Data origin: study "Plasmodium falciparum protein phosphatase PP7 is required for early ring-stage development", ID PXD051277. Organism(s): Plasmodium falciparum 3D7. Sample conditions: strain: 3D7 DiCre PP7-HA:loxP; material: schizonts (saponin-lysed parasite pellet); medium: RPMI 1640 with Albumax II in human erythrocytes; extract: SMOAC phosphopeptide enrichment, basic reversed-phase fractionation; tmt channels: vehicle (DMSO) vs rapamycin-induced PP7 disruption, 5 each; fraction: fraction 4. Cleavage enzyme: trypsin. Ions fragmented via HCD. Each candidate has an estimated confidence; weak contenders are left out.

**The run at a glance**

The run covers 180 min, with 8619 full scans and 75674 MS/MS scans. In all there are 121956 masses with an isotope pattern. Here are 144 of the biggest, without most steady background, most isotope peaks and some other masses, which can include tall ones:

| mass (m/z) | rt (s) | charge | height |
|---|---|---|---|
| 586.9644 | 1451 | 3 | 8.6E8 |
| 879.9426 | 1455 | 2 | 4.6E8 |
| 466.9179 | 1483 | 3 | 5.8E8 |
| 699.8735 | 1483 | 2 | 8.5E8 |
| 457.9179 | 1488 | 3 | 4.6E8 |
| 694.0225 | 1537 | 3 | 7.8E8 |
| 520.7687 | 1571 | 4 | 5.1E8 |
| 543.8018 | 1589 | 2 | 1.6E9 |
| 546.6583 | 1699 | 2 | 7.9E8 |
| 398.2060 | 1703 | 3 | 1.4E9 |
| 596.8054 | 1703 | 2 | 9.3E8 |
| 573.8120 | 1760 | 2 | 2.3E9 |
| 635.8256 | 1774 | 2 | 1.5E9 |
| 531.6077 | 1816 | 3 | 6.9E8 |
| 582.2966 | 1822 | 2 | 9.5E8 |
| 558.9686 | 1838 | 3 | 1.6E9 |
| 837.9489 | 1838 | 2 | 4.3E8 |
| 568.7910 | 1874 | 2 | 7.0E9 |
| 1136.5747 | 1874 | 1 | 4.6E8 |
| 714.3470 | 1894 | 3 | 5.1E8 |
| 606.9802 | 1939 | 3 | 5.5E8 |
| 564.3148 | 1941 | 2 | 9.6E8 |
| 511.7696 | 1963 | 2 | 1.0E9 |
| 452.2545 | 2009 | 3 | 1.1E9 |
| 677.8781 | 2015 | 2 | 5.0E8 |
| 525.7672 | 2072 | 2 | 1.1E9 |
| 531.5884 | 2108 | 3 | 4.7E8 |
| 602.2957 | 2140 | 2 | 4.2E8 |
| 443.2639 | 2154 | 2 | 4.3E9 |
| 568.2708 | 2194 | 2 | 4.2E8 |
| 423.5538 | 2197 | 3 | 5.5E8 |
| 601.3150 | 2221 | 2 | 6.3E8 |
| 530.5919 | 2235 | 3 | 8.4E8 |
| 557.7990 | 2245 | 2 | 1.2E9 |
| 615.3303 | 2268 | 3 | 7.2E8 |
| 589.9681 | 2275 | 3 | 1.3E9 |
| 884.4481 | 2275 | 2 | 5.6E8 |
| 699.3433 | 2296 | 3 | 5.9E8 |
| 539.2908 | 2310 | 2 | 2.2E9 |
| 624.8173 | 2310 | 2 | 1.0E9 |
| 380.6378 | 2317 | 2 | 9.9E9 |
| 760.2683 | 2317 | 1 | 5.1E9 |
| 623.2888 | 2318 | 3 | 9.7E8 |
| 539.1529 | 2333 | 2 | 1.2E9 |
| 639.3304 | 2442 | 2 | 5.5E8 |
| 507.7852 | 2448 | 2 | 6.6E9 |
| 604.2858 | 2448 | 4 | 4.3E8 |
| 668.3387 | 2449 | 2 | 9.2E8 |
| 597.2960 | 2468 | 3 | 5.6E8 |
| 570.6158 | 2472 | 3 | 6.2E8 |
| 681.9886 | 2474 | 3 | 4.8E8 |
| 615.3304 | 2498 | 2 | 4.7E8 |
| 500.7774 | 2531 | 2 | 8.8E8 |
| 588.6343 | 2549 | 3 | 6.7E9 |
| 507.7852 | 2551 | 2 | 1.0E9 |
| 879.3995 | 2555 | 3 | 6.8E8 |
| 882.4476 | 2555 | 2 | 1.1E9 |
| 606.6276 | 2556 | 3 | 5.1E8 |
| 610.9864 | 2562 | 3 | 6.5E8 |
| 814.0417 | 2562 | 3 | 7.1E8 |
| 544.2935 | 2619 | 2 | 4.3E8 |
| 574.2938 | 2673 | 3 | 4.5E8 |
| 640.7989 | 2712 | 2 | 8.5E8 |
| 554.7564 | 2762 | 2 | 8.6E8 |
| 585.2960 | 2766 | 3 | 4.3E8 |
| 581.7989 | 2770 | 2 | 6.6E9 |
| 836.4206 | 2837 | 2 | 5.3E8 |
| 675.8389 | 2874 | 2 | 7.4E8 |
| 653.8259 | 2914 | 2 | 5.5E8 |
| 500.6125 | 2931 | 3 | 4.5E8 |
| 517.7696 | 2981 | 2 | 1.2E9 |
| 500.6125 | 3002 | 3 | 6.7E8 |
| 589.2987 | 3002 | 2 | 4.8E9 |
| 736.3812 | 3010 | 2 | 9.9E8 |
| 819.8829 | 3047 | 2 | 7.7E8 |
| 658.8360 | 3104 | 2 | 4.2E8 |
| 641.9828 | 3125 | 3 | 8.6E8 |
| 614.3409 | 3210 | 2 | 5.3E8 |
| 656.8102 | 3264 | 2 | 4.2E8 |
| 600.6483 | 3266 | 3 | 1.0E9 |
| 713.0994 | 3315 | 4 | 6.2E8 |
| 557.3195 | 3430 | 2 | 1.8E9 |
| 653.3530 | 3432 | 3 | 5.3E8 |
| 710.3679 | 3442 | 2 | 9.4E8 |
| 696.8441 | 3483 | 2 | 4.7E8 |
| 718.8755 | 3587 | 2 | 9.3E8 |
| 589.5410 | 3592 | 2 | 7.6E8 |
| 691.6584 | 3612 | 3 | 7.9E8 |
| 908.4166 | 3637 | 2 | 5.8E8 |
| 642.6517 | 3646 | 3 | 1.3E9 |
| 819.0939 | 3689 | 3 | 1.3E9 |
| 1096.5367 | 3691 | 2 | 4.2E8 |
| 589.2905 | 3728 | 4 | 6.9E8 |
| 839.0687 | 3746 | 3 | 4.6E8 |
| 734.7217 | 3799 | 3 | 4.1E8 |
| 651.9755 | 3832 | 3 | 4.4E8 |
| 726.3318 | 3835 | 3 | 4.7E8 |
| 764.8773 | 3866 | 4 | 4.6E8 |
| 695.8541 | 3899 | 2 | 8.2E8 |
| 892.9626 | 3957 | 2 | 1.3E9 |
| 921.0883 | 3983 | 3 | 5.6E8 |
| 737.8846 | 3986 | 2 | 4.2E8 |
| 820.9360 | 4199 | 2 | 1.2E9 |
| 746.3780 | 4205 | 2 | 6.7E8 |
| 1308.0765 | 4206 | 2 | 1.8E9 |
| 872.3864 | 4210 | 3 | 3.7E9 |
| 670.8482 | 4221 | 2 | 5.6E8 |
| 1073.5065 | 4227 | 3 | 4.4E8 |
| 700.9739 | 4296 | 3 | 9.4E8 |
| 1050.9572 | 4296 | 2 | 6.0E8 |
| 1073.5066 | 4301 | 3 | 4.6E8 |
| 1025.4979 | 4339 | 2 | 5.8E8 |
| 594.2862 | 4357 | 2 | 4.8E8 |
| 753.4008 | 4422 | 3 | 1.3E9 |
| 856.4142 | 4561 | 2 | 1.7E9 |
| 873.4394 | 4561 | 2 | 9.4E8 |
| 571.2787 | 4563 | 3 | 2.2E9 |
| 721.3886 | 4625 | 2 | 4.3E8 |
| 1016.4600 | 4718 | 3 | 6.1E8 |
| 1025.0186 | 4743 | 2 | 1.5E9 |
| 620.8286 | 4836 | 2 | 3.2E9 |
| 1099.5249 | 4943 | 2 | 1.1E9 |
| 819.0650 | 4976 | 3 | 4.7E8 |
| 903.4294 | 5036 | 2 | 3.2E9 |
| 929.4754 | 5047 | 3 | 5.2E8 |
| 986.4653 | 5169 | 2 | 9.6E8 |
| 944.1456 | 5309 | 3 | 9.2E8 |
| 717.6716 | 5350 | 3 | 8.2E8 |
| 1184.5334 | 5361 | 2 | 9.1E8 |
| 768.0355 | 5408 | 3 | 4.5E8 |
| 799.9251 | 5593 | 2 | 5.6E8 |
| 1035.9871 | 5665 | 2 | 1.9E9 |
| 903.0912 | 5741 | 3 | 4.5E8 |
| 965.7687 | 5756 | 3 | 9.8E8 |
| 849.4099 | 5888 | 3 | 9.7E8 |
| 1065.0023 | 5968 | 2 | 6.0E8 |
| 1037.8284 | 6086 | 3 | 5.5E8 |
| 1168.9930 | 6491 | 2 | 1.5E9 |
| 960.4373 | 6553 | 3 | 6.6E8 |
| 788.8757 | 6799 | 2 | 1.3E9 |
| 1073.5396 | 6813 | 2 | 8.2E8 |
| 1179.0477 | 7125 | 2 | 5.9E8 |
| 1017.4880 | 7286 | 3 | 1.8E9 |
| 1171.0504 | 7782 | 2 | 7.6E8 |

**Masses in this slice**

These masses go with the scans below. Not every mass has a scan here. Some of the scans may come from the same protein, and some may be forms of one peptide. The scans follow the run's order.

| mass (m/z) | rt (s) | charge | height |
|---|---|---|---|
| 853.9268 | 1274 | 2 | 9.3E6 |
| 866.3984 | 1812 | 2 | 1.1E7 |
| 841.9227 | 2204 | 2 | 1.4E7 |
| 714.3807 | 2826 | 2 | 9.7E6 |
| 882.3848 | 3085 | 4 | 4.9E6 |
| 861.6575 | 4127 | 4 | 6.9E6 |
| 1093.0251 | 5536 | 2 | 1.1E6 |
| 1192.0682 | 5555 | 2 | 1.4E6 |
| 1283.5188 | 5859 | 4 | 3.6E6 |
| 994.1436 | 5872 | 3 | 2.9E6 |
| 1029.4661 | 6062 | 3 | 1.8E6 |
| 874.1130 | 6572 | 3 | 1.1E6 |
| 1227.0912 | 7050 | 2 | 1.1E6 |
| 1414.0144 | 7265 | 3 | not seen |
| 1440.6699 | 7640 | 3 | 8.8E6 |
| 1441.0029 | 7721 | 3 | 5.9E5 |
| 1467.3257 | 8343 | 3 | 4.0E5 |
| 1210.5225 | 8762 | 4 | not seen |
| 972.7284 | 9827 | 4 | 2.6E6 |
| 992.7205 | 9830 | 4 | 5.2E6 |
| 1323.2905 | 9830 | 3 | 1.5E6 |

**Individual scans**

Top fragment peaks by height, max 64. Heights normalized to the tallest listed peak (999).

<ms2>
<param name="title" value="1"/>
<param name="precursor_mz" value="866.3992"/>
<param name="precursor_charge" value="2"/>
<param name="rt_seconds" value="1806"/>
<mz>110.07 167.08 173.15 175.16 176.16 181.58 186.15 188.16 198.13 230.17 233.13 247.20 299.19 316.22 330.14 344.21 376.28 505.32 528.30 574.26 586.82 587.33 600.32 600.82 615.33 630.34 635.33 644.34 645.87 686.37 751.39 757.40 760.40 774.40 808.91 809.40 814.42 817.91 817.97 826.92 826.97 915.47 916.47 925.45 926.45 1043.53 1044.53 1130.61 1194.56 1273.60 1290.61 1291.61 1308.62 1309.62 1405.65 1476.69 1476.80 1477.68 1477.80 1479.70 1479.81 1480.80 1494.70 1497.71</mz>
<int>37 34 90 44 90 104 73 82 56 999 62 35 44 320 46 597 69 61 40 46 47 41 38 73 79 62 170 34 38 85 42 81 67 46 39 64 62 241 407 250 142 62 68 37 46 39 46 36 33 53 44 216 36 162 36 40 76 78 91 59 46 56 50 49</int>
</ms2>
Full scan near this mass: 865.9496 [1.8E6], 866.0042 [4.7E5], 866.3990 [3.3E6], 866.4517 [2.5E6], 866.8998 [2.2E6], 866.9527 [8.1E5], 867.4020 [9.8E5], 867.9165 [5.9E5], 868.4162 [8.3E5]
Fragment matches:
344.21 b1
528.30 b3
615.33 b4
686.37 b5
757.40 b6
814.42 b7
915.47 b8
1043.53 b9
600.32 b10^2
1290.61 y13-H3PO4
316.22 a1
587.33 a4
230.17 tag ion
916.47 b8 13C
1044.53 b9 13C
Call: [+229.1629]-NPSSAAGTQRS[+79.9663]PYS, probability 0.98
Source protein: T-complex protein 1 subunit eta (MAL3P3.6, O77323)

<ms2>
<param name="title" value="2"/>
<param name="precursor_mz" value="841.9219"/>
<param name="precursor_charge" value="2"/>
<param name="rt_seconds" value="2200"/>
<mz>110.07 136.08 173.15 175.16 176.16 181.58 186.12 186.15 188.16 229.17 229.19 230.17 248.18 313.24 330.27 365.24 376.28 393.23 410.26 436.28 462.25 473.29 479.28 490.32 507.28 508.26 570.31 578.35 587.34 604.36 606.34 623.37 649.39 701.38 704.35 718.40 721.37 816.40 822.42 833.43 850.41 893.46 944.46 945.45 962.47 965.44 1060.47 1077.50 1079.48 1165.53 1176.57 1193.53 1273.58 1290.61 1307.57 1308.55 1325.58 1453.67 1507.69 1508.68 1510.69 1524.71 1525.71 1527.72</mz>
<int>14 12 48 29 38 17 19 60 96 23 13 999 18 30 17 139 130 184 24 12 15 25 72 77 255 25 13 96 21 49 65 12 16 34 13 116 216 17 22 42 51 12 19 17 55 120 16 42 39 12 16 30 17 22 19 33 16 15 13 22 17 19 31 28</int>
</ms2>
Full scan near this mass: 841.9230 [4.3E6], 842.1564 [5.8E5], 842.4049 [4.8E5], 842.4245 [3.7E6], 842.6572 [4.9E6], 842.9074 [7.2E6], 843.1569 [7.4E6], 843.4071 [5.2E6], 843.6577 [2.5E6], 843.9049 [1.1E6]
Fragment matches:
376.28 y1
490.32 y2
604.36 y3
718.40 y4
833.43 y5
962.47 y6
1077.50 y7
1176.57 y8
1290.61 y9
393.23 b1
507.28 b2
606.34 b3
721.37 b4
850.41 b5
965.44 b6
1079.48 b7
1193.53 b8
1307.57 b9
473.29 y2-NH3
587.34 y3-NH3
701.38 y4-NH3
816.40 y5-NH3
944.46 y6-H2O
945.45 y6-NH3
1060.47 y7-NH3
1273.58 y9-NH3
704.35 b4-NH3
365.24 a1
479.28 a2
578.35 a3
822.42 a5
1165.53 a8
136.08 imm. Y
230.17 tag ion
Call: [+229.1629]-YNVDEDNNNK[+229.1629], probability 0.99
Source protein: U3 small nucleolar RNA-associated protein 14, putative (PF3D7_0803100, Q8IAN1)

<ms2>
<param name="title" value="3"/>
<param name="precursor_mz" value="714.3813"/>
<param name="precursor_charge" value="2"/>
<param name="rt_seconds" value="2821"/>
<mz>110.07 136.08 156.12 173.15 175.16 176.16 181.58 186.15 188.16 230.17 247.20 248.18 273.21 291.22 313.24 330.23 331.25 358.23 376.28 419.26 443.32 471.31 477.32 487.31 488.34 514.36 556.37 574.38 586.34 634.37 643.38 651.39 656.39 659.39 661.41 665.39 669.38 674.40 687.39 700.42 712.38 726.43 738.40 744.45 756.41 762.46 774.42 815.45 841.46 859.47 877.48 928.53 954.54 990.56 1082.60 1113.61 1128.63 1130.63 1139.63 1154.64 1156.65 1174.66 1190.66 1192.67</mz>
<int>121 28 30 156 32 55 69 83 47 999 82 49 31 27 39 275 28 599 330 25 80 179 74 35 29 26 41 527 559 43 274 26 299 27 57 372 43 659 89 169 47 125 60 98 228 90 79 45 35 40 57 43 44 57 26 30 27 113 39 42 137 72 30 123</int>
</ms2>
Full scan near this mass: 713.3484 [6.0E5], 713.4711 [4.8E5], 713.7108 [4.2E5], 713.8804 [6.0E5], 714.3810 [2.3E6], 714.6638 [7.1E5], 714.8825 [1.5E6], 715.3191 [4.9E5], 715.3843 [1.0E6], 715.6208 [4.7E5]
Fragment matches:
376.28 y1
477.32 y2
574.38 y3
358.23 b1
471.31 b2
586.34 b3
687.39 b4
556.37 y3-H2O
744.45 y5-H3PO4
859.47 y6-H3PO4
669.38 b4-H2O
756.41 b5-H3PO4
330.23 a1
443.32 a2
659.39 a4
665.39 precursor-H3PO4^2
230.17 tag ion
Call: [+229.1629]-QIDTS[+79.9663]PTK[+229.1629], probability 0.80 / [+229.1629]-QIDT[+79.9663]SPTK[+229.1629], probability 0.15
The doubt is over which residue is modified.
Source protein: F-box domain-containing protein (PF3D7_0614700, C6KSY8)

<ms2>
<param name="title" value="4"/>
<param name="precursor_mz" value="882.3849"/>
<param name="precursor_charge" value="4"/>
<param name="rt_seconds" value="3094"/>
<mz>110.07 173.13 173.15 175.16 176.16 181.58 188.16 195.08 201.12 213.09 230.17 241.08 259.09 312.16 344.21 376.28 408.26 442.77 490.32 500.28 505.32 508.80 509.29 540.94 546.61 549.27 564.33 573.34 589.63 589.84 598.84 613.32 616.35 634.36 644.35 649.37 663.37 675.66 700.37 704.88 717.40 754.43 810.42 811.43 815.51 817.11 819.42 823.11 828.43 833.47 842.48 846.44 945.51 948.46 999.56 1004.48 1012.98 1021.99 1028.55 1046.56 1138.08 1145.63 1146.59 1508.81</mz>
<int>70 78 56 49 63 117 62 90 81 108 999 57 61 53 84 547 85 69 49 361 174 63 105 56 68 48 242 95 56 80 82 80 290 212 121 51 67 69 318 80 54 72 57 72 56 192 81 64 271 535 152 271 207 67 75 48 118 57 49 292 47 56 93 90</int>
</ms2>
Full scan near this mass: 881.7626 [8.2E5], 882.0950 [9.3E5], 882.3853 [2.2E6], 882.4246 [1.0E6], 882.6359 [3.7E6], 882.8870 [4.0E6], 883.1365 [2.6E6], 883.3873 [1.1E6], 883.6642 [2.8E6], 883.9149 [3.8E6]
Fragment matches: no ion series assigned
Call: none found

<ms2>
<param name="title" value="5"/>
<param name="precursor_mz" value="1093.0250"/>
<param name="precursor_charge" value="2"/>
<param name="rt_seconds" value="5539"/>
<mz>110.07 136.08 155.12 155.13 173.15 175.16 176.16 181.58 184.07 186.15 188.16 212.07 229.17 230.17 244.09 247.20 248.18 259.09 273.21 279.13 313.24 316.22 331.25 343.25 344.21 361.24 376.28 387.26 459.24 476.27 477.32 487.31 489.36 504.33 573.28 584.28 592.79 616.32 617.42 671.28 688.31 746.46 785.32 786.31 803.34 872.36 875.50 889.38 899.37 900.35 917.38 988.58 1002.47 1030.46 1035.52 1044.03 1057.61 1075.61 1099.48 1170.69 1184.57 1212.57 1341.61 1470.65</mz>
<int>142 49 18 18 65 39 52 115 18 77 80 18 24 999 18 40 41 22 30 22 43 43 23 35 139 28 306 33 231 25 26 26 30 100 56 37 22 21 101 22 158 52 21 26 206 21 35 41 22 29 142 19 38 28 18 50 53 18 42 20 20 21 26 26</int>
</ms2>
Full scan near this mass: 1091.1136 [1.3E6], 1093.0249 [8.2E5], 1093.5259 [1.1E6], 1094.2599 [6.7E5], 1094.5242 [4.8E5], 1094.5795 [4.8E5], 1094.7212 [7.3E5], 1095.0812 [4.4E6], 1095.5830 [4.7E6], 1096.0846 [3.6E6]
Fragment matches:
376.28 y1
504.33 y2
617.42 y3
746.46 y4
875.50 y5
988.58 y6
344.21 b1
459.24 b2
573.28 b3
688.31 b4
803.34 b5
917.38 b6
1030.46 b7
487.31 y2-NH3
1057.61 y7-H3PO4
1170.69 y8-H3PO4
671.28 b4-NH3
785.32 b5-H2O
786.31 b5-NH3
899.37 b6-H2O
900.35 b6-NH3
1099.48 b8-H3PO4
1212.57 b9-H3PO4
1341.61 b10-H3PO4
1470.65 b11-H3PO4
316.22 a1
889.38 a6
1002.47 a7
1044.03 precursor-H3PO4^2
259.09 int(EE)
230.17 tag ion
Call: [+229.1629]-NDNDDNIS[+79.9663]LEELQK[+229.1629], probability 0.99
Source protein: Uncharacterized protein (PF3D7_0416200, Q8I1S5)

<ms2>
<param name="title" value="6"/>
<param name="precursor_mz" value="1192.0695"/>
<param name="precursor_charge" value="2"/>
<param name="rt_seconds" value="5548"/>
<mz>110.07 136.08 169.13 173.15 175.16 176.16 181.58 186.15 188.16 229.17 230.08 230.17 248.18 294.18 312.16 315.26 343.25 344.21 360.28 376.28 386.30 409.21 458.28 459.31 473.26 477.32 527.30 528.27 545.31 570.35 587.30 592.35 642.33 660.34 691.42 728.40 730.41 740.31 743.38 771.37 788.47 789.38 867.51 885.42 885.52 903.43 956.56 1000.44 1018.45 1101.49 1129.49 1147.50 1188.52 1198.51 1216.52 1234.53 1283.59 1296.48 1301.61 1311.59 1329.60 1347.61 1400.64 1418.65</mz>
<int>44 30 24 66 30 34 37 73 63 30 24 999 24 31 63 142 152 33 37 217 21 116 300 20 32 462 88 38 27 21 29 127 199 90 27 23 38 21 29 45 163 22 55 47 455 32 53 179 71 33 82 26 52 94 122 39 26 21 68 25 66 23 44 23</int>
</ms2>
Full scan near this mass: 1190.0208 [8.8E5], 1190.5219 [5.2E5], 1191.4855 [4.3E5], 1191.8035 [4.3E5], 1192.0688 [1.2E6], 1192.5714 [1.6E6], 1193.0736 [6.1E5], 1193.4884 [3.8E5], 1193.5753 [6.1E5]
Fragment matches:
376.28 y1
477.32 y2
592.35 y3
691.42 y4
788.47 y5
885.52 y6
956.56 y7
343.25 b1
458.28 b2
545.31 b3
660.34 b4
789.38 b5
903.43 b6
1018.45 b7
1147.50 b8
459.31 y2-H2O
867.51 y6-H2O
527.30 b3-H2O
642.33 b4-H2O
771.37 b5-H2O
885.42 b6-H2O
1000.44 b7-H2O
1129.49 b8-H2O
1216.52 b9-H3PO4
1296.48 b9-H2O
1329.60 b10-H3PO4
1400.64 b11-H3PO4
315.26 a1
230.08 int(ND)
294.18 int(PPV)
312.16 int(PVD)
409.21 int(PPVD)
230.17 tag ion
Call: [+229.1629]-IDSDENDES[+79.9663]LAPPVDTK[+229.1629], probability 0.95
Source protein: Uncharacterized protein (PF3D7_0416200, Q8I1S5)

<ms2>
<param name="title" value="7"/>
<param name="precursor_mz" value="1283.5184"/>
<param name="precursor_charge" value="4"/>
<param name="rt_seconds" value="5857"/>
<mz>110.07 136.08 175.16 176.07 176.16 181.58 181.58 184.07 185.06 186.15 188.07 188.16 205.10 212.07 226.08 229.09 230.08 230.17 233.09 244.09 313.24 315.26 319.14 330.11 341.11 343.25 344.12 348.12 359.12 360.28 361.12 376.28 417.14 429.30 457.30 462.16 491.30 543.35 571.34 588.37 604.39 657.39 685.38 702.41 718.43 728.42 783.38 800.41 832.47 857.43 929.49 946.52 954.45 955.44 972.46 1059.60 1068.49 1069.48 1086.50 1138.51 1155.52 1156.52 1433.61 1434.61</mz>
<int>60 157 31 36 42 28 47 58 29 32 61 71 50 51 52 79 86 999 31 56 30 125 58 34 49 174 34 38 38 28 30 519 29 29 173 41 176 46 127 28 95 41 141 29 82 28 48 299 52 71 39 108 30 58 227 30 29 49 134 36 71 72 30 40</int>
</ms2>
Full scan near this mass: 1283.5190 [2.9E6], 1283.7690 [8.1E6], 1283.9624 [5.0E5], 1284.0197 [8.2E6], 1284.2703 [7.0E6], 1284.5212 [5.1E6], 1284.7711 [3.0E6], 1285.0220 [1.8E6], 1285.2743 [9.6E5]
Fragment matches: no ion series assigned
Call: unknown

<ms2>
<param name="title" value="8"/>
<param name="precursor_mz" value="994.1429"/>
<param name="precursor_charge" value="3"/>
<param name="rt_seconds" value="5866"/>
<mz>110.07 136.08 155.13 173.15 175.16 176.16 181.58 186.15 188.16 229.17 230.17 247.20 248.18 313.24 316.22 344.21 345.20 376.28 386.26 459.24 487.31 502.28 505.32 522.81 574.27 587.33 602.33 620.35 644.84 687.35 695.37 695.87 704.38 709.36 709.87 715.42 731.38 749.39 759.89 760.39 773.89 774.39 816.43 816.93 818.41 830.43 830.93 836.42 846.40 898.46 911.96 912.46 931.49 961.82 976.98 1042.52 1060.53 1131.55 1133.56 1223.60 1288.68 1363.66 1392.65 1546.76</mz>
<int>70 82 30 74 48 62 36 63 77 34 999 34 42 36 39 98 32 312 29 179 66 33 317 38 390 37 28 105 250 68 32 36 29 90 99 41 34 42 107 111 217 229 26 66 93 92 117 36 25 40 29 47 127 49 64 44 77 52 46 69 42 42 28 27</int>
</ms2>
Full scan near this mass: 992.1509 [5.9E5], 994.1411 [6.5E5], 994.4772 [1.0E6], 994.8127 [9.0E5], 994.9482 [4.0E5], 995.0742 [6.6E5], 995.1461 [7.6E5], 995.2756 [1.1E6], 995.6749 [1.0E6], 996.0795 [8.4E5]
Fragment matches:
376.28 y1
505.32 y2
620.35 y3
749.39 y4
344.21 b1
459.24 b2
574.27 b3
687.35 b4
522.81 b5^2
587.33 b6^2
1288.68 b7
644.84 b7^2
709.36 b8^2
1546.76 b9
773.89 b9^2
830.43 b10^2
911.96 b11^2
487.31 y2-H2O
602.33 y3-H2O
731.38 y4-H2O
818.41 y5-H3PO4
931.49 y6-H3PO4
1060.53 y7-H3PO4
1223.60 y8-H3PO4
316.22 a1
715.42 int(DIK[+229.1629]E)
136.08 imm. Y
230.17 tag ion
709.87 b8^2 13C
774.39 b9^2 13C
830.93 b10^2 13C
912.46 b11^2 13C
Call: [+229.1629]-NDDIK[+229.1629]EDEELYELS[+79.9663]EDEK[+229.1629], probability 0.99
Source protein: U3 small nucleolar RNA-associated protein 14, putative (PF3D7_0803100, Q8IAN1)

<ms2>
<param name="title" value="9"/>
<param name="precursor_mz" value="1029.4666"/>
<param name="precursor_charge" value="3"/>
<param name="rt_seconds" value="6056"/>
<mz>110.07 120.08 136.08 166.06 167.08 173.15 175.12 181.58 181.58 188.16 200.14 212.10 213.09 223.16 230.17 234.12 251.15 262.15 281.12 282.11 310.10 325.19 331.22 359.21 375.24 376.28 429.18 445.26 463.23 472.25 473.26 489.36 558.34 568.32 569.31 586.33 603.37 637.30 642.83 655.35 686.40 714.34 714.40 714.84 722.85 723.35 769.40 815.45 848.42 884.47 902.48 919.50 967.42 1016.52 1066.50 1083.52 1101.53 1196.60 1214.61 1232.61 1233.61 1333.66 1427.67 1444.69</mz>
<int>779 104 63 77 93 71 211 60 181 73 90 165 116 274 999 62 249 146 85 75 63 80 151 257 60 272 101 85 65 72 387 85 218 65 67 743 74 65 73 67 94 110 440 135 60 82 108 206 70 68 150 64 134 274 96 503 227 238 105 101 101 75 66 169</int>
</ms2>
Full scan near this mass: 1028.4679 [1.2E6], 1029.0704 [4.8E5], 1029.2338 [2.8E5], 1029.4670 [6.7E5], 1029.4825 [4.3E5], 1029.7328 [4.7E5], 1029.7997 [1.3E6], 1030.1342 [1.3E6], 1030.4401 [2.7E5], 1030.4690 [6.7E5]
Fragment matches:
175.12 y1
262.15 y2
375.24 y3
359.21 b1
473.26 b2
714.40 b4
815.45 b5
902.48 b6
1016.52 b7
472.25 y4-NH3
655.35 y6-H3PO4
769.40 y7-H3PO4
1083.52 y10-H3PO4
1196.60 y11-H3PO4
1333.66 y12-H3PO4
884.47 b6-H2O
1232.61 b9-H3PO4
1444.69 b11-H3PO4
331.22 a1
445.26 a2
558.34 a3
686.40 a4
212.10 int(PN)
213.09 int(PD)
223.16 int(IH-CO)
251.15 int(IH)
325.19 int(PNI)
463.23 int(PDIH)
110.07 imm. H
120.08 imm. F
230.17 tag ion
1233.61 b9-H3PO4 13C
Call: [+229.1629]-ENLQTSNFS[+79.9663]PDIHIGQENS[+79.9663]PNISR, probability 0.99
Source protein: F-box domain-containing protein (PF3D7_0614700, C6KSY8)

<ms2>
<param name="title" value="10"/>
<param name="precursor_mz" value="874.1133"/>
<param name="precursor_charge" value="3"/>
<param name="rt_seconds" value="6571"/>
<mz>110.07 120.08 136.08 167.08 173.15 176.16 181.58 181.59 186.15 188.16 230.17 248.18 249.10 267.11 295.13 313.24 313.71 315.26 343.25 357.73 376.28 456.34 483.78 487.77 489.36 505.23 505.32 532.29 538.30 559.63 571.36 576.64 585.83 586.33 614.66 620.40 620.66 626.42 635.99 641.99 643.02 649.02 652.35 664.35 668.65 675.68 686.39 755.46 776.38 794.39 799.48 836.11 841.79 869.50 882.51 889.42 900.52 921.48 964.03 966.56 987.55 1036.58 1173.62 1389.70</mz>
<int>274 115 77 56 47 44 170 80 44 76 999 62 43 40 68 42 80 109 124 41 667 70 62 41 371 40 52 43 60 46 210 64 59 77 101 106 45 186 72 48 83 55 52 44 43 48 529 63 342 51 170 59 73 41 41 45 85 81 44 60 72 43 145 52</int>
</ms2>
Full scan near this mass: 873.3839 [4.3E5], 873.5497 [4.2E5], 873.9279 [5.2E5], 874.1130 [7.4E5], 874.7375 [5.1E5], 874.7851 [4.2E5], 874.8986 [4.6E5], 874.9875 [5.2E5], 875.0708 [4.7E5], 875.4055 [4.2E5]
Fragment matches:
376.28 y1
489.36 y2
626.42 y3
313.71 y3^2
755.46 y4
869.50 y5
966.56 y6
483.78 y6^2
343.25 b1
456.34 b2
571.36 b3
686.39 b4
799.48 b5
900.52 b6
987.55 b7
1173.62 b9
882.51 b6-H2O
315.26 a1
249.10 int(EH-H2O)
267.11 int(EH)
110.07 imm. H
230.17 tag ion
Call: [+229.1629]-LLDDITSADTNVS[+79.9663]PNEHLK[+229.1629], probability 0.85 / [+229.1629]-LLDDITSADT[+79.9663]NVSPNEHLK[+229.1629], probability 0.10
The doubt is over which residue is modified.
Source protein: U3 small nucleolar RNA-associated protein 14, putative (PF3D7_0803100, Q8IAN1)

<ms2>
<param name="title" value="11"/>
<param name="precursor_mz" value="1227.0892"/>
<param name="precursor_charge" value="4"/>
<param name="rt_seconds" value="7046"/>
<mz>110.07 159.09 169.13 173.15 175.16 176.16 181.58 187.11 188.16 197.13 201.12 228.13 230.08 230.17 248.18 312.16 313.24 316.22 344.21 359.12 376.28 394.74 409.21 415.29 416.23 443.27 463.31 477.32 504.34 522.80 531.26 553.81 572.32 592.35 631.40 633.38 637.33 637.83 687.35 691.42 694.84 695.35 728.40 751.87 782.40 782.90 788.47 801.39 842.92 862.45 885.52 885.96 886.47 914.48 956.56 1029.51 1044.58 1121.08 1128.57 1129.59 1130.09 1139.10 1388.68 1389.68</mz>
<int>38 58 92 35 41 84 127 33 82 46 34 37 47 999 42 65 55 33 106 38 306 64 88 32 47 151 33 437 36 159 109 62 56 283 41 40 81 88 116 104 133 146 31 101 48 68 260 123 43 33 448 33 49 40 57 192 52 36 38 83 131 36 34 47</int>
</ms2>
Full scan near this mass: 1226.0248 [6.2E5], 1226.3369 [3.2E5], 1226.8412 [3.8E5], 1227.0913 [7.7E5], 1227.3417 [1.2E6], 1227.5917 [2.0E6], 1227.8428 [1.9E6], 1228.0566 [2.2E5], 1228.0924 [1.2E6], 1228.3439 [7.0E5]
Fragment matches:
376.28 y1
477.32 y2
592.35 y3
691.42 y4
788.47 y5
394.74 y5^2
885.52 y6
443.27 y6^2
956.56 y7
344.21 b1
1044.58 b5
522.80 b5^2
637.33 b7^2
1388.68 b8
694.84 b8^2
751.87 b9^2
842.92 b11-H3PO4^2
316.22 a1
169.13 int(PV-CO)
197.13 int(PV)
201.12 int(SL)
228.13 int(NI)
230.08 int(ND)
312.16 int(PVD)
359.12 int(DEN)
409.21 int(PPVD)
230.17 tag ion
637.83 b7^2 13C
695.35 b8^2 13C
1389.68 b8 13C
Call: [+229.1629]-NNK[+229.1629]NDNDDNIS[+79.9663]LEELQK[+229.1629]IDS[+79.9663]DENDESLAPPVDTK[+229.1629], probability 0.45 / [+229.1629]-NNK[+229.1629]NDNDDNIS[+79.9663]LEELQK[+229.1629]IDSDENDES[+79.9663]LAPPVDTK[+229.1629], probability 0.40
The doubt is over which residue is modified.
Source protein: Uncharacterized protein (PF3D7_0416200, Q8I1S5)

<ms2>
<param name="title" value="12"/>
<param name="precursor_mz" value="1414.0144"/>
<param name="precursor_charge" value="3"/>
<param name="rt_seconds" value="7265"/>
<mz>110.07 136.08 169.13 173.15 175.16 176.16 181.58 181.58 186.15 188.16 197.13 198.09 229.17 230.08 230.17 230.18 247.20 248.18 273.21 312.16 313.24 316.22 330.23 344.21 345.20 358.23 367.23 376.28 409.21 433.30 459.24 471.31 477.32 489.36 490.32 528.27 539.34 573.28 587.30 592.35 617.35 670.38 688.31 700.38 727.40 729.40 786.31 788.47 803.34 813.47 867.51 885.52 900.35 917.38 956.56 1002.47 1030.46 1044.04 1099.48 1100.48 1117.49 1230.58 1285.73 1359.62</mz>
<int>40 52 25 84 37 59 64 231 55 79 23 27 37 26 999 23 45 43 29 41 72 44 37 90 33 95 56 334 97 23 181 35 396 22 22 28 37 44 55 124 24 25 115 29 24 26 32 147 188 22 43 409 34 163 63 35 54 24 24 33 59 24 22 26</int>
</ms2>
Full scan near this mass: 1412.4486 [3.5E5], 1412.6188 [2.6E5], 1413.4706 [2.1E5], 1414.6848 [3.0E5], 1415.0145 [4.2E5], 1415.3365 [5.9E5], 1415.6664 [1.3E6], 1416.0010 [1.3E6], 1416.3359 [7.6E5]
Against scan 6, this peptide measures about 1856.90 Da heavier. The peaks in common include that scan's y1, y2, y3, y5, y6 and y7.
Fragment matches:
376.28 y1
477.32 y2
592.35 y3
788.47 y5
885.52 y6
956.56 y7
1285.73 y10
344.21 b1
459.24 b2
573.28 b3
688.31 b4
803.34 b5
917.38 b6
1030.46 b7
1117.49 b8
1230.58 b9
1359.62 b10
1044.04 b14^2
867.51 y6-H2O
786.31 b5-NH3
900.35 b6-NH3
1099.48 b8-H2O
1100.48 b8-NH3
316.22 a1
1002.47 a7
169.13 int(PV-CO)
197.13 int(PV)
230.08 int(DN)
312.16 int(PVD)
409.21 int(PPVD)
230.17 tag ion
Call: [+229.1629]-NDNDDNISLEELQK[+229.1629]IDS[+79.9663]DENDESLAPPVDTK[+229.1629], probability 0.80 / [+229.1629]-NDNDDNISLEELQK[+229.1629]IDSDENDES[+79.9663]LAPPVDTK[+229.1629], probability 0.20
The doubt is over which residue is modified.
Source protein: Uncharacterized protein (PF3D7_0416200, Q8I1S5)

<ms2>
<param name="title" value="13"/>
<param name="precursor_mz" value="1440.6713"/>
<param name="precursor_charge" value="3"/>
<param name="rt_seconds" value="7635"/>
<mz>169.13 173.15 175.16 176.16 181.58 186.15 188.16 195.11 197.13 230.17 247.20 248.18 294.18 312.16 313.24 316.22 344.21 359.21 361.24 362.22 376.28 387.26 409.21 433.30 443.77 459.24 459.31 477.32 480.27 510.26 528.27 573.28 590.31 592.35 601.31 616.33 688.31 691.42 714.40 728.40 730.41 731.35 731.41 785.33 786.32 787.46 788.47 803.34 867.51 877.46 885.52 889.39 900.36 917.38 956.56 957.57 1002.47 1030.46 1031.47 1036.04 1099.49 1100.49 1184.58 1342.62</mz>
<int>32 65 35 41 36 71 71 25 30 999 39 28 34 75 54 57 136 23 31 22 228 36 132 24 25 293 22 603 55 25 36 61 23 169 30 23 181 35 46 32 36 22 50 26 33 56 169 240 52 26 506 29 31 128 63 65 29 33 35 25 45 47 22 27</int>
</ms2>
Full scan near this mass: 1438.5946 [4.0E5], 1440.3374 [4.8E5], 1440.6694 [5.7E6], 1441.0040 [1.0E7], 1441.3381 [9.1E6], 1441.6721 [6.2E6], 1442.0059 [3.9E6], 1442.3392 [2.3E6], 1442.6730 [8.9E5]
Fragment matches:
376.28 y1
477.32 y2
592.35 y3
691.42 y4
788.47 y5
885.52 y6
956.56 y7
344.21 b1
459.24 b2
573.28 b3
688.31 b4
803.34 b5
917.38 b6
1030.46 b7
459.31 y2-H2O
867.51 y6-H2O
785.33 b5-H2O
786.32 b5-NH3
900.36 b6-NH3
1099.49 b8-H3PO4
316.22 a1
889.39 a6
1002.47 a7
169.13 int(PV-CO)
195.11 int(PP)
197.13 int(PV)
294.18 int(PPV)
312.16 int(PVD)
409.21 int(PPVD)
510.26 int(PPVDT)
230.17 tag ion
957.57 y7 13C
1031.47 b7 13C
1100.49 b8-H3PO4 13C
Call: [+229.1629]-NDNDDNIS[+79.9663]LEELQK[+229.1629]IDSDENDES[+79.9663]LAPPVDTK[+229.1629], probability 0.45 / [+229.1629]-NDNDDNIS[+79.9663]LEELQK[+229.1629]IDS[+79.9663]DENDESLAPPVDTK[+229.1629], probability 0.40 / [+229.1629]-NDNDDNISLEELQK[+229.1629]IDS[+79.9663]DENDES[+79.9663]LAPPVDTK[+229.1629], probability 0.10
The doubt is over which residue is modified.
Source protein: Uncharacterized protein (PF3D7_0416200, Q8I1S5)

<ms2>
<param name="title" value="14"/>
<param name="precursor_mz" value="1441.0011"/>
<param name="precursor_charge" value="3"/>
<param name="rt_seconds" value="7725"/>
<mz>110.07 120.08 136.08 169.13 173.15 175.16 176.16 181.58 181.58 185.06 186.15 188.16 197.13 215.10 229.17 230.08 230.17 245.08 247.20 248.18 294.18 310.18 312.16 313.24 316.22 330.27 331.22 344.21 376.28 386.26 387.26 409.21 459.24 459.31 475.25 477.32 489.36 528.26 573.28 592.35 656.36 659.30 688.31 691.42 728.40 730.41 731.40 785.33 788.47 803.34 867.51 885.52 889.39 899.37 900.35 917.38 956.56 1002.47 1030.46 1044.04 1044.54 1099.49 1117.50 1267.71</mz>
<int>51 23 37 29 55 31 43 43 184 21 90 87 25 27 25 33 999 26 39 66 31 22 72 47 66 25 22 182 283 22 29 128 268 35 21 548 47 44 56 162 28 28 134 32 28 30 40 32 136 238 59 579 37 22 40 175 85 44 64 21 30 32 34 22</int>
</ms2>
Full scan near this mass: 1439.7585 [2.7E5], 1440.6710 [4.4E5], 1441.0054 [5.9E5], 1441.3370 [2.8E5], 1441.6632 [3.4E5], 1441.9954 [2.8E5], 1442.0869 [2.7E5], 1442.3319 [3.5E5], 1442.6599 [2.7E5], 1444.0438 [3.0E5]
Fragment matches:
376.28 y1
477.32 y2
592.35 y3
691.42 y4
788.47 y5
885.52 y6
956.56 y7
344.21 b1
459.24 b2
573.28 b3
688.31 b4
803.34 b5
917.38 b6
1030.46 b7
1117.50 b8
1044.04 b14^2
459.31 y2-H2O
867.51 y6-H2O
1267.71 y10-H3PO4
785.33 b5-H2O
899.37 b6-H2O
900.35 b6-NH3
1099.49 b8-H2O
316.22 a1
889.39 a6
1002.47 a7
169.13 int(PV-CO)
197.13 int(PV)
215.10 int(VD)
230.08 int(DN)
245.08 int(DE)
294.18 int(PPV)
312.16 int(PVD)
409.21 int(PPVD)
230.17 tag ion
1044.54 b14^2 13C
Call: [+229.1629]-NDNDDNISLEELQK[+229.1629]IDS[+79.9663]DENDES[+79.9663]LAPPVDTK[+229.1629] via the M+1 peak, probability 0.85 / [+229.1629]-NDNDDNISLEELQK[+229.1629]IDS[+79.9663]DEN[+0.9840]DES[+79.9663]LAPPVDTK[+229.1629], probability 0.10
The extra dalton could be deamidation or an isotope peak.
Source protein: Uncharacterized protein (PF3D7_0416200, Q8I1S5)

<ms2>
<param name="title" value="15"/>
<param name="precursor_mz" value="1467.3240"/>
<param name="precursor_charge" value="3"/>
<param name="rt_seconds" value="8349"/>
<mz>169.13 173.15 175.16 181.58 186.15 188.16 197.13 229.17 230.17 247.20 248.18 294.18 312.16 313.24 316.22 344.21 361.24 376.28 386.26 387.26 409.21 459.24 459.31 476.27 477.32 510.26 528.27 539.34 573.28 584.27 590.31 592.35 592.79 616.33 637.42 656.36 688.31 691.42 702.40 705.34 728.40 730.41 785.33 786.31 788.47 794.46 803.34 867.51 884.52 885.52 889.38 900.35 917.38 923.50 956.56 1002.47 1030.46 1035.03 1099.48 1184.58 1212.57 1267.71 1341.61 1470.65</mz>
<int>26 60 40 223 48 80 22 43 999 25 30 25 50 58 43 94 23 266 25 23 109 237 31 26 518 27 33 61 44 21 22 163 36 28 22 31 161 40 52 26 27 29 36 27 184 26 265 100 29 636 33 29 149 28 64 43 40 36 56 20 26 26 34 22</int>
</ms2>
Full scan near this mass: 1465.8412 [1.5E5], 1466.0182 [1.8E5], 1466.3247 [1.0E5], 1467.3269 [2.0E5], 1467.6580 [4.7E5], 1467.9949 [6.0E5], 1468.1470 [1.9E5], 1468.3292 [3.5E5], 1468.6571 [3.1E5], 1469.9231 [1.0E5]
Compared with scan 6, the neutral mass is about 2016.83 Da heavier. The peaks in common include scan 6's y1, y2, y3, y4, y5, y6 and y7.
Fragment matches:
376.28 y1
477.32 y2
592.35 y3
691.42 y4
788.47 y5
885.52 y6
956.56 y7
344.21 b1
459.24 b2
573.28 b3
688.31 b4
803.34 b5
917.38 b6
1030.46 b7
459.31 y2-H2O
867.51 y6-H2O
1267.71 y10-H3PO4
785.33 b5-H2O
786.31 b5-NH3
900.35 b6-NH3
1099.48 b8-H3PO4
1212.57 b9-H3PO4
1341.61 b10-H3PO4
1470.65 b11-H3PO4
1035.03 b14-H3PO4^2
316.22 a1
889.38 a6
1002.47 a7
169.13 int(PV-CO)
197.13 int(PV)
294.18 int(PPV)
312.16 int(PVD)
409.21 int(PPVD)
510.26 int(PPVDT)
230.17 tag ion
Call: [+229.1629]-NDNDDNIS[+79.9663]LEELQK[+229.1629]IDS[+79.9663]DENDES[+79.9663]LAPPVDTK[+229.1629], probability 0.98
Source protein: Uncharacterized protein (PF3D7_0416200, Q8I1S5)

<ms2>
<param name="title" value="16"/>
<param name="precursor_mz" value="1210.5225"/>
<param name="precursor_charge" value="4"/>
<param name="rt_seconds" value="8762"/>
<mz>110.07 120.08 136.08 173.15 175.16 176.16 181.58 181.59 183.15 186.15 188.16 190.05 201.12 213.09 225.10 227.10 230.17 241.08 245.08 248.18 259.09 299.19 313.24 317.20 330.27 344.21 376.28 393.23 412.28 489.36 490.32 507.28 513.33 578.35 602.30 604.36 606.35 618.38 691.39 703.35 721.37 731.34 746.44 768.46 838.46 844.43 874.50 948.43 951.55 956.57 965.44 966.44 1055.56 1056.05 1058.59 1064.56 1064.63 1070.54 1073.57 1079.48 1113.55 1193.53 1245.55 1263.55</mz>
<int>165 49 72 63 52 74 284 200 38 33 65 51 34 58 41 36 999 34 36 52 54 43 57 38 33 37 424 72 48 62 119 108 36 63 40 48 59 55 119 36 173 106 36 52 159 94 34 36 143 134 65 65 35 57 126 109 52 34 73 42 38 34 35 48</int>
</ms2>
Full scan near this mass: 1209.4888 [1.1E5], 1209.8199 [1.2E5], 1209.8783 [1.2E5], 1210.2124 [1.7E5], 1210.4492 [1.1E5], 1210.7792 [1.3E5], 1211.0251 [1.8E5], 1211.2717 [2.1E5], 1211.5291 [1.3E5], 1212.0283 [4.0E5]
Fragment matches:
376.28 y1
490.32 y2
604.36 y3
691.39 y4
838.46 y5
951.55 y6
1064.63 y7
393.23 b1
507.28 b2
606.35 b3
721.37 b4
965.44 b6
1079.48 b7
1193.53 b8
578.35 a3
110.07 imm. H
120.08 imm. F
136.08 imm. Y
230.17 tag ion
966.44 b6 13C
Call: [+229.1629]-YNVDEDNNS[+79.9663]LDS[+79.9663]FS[+79.9663]S[+79.9663]DEIIK[+229.1629]NDEESHILFSNNK[+229.1629], probability 0.20 / [+229.1629]-YNVDEDNNS[+79.9663]LDS[+79.9663]FSS[+79.9663]DEIIK[+229.1629]NDEES[+79.9663]HILFSNNK[+229.1629], probability 0.20 / [+229.1629]-YNVDEDNNS[+79.9663]LDS[+79.9663]FS[+79.9663]SDEIIK[+229.1629]NDEES[+79.9663]HILFSNNK[+229.1629], probability 0.20 / [+229.1629]-YNVDEDNNS[+79.9663]LDSFS[+79.9663]S[+79.9663]DEIIK[+229.1629]NDEES[+79.9663]HILFSNNK[+229.1629], probability 0.15
The doubt is over which residue is modified.
Source protein: U3 small nucleolar RNA-associated protein 14, putative (PF3D7_0803100, Q8IAN1), if the peptide is right

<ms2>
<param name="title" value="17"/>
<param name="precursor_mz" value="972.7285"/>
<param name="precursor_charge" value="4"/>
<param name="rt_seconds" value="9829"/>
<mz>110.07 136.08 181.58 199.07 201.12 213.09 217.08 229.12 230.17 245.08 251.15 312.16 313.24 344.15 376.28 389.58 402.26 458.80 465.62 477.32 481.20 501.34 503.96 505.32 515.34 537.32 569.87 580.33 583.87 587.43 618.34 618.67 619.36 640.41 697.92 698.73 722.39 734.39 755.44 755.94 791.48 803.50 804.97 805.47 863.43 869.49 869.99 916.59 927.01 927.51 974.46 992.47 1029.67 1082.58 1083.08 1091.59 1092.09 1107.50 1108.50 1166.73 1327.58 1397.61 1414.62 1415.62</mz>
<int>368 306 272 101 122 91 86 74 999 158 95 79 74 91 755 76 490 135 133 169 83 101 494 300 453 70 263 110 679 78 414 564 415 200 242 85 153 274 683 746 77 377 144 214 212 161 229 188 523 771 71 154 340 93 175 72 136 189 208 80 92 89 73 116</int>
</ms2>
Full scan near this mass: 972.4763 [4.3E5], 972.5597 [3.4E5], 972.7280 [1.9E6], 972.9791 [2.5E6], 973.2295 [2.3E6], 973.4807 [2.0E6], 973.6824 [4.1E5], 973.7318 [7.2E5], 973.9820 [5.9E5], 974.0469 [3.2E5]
Fragment matches:
376.28 y1
505.32 y2
619.36 y3
734.39 y4
863.43 y5
992.47 y6
1107.50 y7
1327.58 y9
1414.62 y10
587.43 b1
803.50 b3
402.26 b3^2
916.59 b4
458.80 b4^2
1029.67 b5
515.34 b5^2
1166.73 b6
583.87 b6^2
389.58 b6^3
640.41 b7^2
697.92 b8^2
465.62 b8^3
755.44 b9^2
503.96 b9^3
804.97 b10^2
869.49 b11^2
927.01 b12^2
618.34 b12^3
974.46 y6-H2O
1082.58 b15-H3PO4^2
199.07 int(TD-H2O)
201.12 int(IS)
217.08 int(TD)
229.12 int(DI)
245.08 int(ED)
251.15 int(LH)
344.15 int(IDD)
481.20 int(HIDD)
110.07 imm. H
136.08 imm. Y
230.17 tag ion
618.67 b12^3 13C
755.94 b9^2 13C
805.47 b10^2 13C
869.99 b11^2 13C
927.51 b12^2 13C
1083.08 b15-H3PO4^2 13C
1108.50 y7 13C
1415.62 y10 13C
Call: [+229.1629]-K[+229.1629]TDILHIDDVEDIT[+79.9663]DVISGYDEEDNEK[+229.1629], probability 0.60 / [+229.1629]-K[+229.1629]TDILHIDDVEDITDVIS[+79.9663]GYDEEDNEK[+229.1629], probability 0.25 / [+229.1629]-K[+229.1629]TDILHIDDVEDITDVISGY[+79.9663]DEEDNEK[+229.1629], probability 0.10
The doubt is over which residue is modified.
Source protein: U3 small nucleolar RNA-associated protein 14, putative (PF3D7_0803100, Q8IAN1)

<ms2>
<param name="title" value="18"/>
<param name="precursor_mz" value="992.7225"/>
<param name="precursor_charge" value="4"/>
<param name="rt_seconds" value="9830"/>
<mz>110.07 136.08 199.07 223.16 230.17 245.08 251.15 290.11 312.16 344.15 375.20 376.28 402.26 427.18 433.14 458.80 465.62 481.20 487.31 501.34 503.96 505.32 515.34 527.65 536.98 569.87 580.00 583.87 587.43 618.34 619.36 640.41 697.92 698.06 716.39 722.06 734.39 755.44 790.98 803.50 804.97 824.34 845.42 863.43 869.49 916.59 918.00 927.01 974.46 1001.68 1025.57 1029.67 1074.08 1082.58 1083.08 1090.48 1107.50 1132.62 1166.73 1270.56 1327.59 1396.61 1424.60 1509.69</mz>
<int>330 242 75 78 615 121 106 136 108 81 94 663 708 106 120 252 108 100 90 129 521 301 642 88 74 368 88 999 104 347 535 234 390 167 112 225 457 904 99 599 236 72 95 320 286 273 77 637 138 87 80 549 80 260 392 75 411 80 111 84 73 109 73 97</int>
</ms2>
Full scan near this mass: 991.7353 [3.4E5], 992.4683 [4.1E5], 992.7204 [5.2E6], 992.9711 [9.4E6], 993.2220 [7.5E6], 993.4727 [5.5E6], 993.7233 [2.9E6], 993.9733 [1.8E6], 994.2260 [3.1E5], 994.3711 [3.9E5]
Fragment matches:
376.28 y1
505.32 y2
619.36 y3
734.39 y4
863.43 y5
1107.50 y7
1270.56 y8
1327.59 y9
587.43 b1
803.50 b3
402.26 b3^2
916.59 b4
458.80 b4^2
1029.67 b5
515.34 b5^2
1166.73 b6
583.87 b6^2
640.41 b7^2
697.92 b8^2
465.62 b8^3
755.44 b9^2
503.96 b9^3
804.97 b10^2
536.98 b10^3
869.49 b11^2
580.00 b11^3
927.01 b12^2
618.34 b12^3
487.31 y2-H2O
845.42 y5-H2O
974.46 y6-H2O
1090.48 y7-NH3
1396.61 y10-H3PO4
1509.69 y11-H3PO4
918.00 b12-H2O^2
1082.58 b15-H3PO4^2
1001.68 a5
223.16 int(LH-CO)
245.08 int(ED)
251.15 int(LH)
344.15 int(IDD)
481.20 int(HIDD)
110.07 imm. H
136.08 imm. Y
230.17 tag ion
1083.08 b15-H3PO4^2 13C
Call: [+229.1629]-K[+229.1629]TDILHIDDVEDIT[+79.9663]DVIS[+79.9663]GYDEEDNEK[+229.1629], probability 0.99
Source protein: U3 small nucleolar RNA-associated protein 14, putative (PF3D7_0803100, Q8IAN1)

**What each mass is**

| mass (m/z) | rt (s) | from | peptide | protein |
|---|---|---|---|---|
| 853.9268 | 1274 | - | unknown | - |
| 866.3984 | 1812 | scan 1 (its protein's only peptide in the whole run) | [+229.1629]-NPSSAAGTQRS[+79.9663]PYS | MAL3P3.6 (rests on one peptide) |
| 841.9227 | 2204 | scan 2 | [+229.1629]-YNVDEDNNNK[+229.1629] | U3 small nucleolar RNA-associated protein 14, putative (Q8IAN1) |
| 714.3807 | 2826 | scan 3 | [+229.1629]-QIDTS[+79.9663]PTK[+229.1629] (site uncertain) | F-box domain-containing protein (C6KSY8) |
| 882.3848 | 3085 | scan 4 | unknown | - |
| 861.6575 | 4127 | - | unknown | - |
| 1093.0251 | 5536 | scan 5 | [+229.1629]-NDNDDNIS[+79.9663]LEELQK[+229.1629] | Uncharacterized protein (Q8I1S5) |
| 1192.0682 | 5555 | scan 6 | [+229.1629]-IDSDENDES[+79.9663]LAPPVDTK[+229.1629] | Uncharacterized protein (Q8I1S5) |
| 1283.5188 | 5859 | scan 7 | unknown | - |
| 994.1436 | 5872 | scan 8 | [+229.1629]-NDDIK[+229.1629]EDEELYELS[+79.9663]EDEK[+229.1629] | U3 small nucleolar RNA-associated protein 14, putative (Q8IAN1) |
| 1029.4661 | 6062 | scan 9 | [+229.1629]-ENLQTSNFS[+79.9663]PDIHIGQENS[+79.9663]PNISR | F-box domain-containing protein (C6KSY8) |
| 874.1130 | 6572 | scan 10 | [+229.1629]-LLDDITSADTNVS[+79.9663]PNEHLK[+229.1629] (site uncertain) | U3 small nucleolar RNA-associated protein 14, putative (Q8IAN1) |
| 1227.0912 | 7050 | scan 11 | [+229.1629]-NNK[+229.1629]NDNDDNIS[+79.9663]LEELQK[+229.1629]IDS[+79.9663]DENDESLAPPVDTK[+229.1629] (site uncertain) | Uncharacterized protein (Q8I1S5) |
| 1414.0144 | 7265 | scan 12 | [+229.1629]-NDNDDNISLEELQK[+229.1629]IDS[+79.9663]DENDESLAPPVDTK[+229.1629] (site uncertain) | Uncharacterized protein (Q8I1S5) |
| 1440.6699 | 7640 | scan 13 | [+229.1629]-NDNDDNIS[+79.9663]LEELQK[+229.1629]IDSDENDES[+79.9663]LAPPVDTK[+229.1629] (site uncertain) | Uncharacterized protein (Q8I1S5) |
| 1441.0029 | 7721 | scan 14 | [+229.1629]-NDNDDNISLEELQK[+229.1629]IDS[+79.9663]DENDES[+79.9663]LAPPVDTK[+229.1629] via the M+1 peak | Uncharacterized protein (Q8I1S5) |
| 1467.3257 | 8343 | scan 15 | [+229.1629]-NDNDDNIS[+79.9663]LEELQK[+229.1629]IDS[+79.9663]DENDES[+79.9663]LAPPVDTK[+229.1629] | Uncharacterized protein (Q8I1S5) |
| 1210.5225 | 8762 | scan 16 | [+229.1629]-YNVDEDNNS[+79.9663]LDS[+79.9663]FS[+79.9663]S[+79.9663]DEIIK[+229.1629]NDEESHILFSNNK[+229.1629] (only a guess) | U3 small nucleolar RNA-associated protein 14, putative (Q8IAN1), if the peptide is right |
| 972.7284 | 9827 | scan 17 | [+229.1629]-K[+229.1629]TDILHIDDVEDIT[+79.9663]DVISGYDEEDNEK[+229.1629] (site uncertain) | U3 small nucleolar RNA-associated protein 14, putative (Q8IAN1) |
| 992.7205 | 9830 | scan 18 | [+229.1629]-K[+229.1629]TDILHIDDVEDIT[+79.9663]DVIS[+79.9663]GYDEEDNEK[+229.1629] | U3 small nucleolar RNA-associated protein 14, putative (Q8IAN1) |
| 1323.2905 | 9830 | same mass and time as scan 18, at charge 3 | [+229.1629]-K[+229.1629]TDILHIDDVEDIT[+79.9663]DVIS[+79.9663]GYDEEDNEK[+229.1629] | U3 small nucleolar RNA-associated protein 14, putative (Q8IAN1) |

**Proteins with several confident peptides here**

- Scans 2, 8, 10, 17 and 18: 4 peptides of U3 small nucleolar RNA-associated protein 14, putative (PF3D7_0803100, Q8IAN1). These scans cover residues 749-758, 909-935, 987-1005 and 1099-1116 of its 1245 residues. Scan 16 may belong here too.
- Scans 3 and 9: 2 peptides of F-box domain-containing protein (PF3D7_0614700, C6KSY8). These scans cover residues 288-311 and 321-328 of its 604 residues.
- Scans 5, 6, 11, 12, 13, 14 and 15: 4 peptides of Uncharacterized protein (PF3D7_0416200, Q8I1S5). These scans cover residues 163-196 of its 207 residues.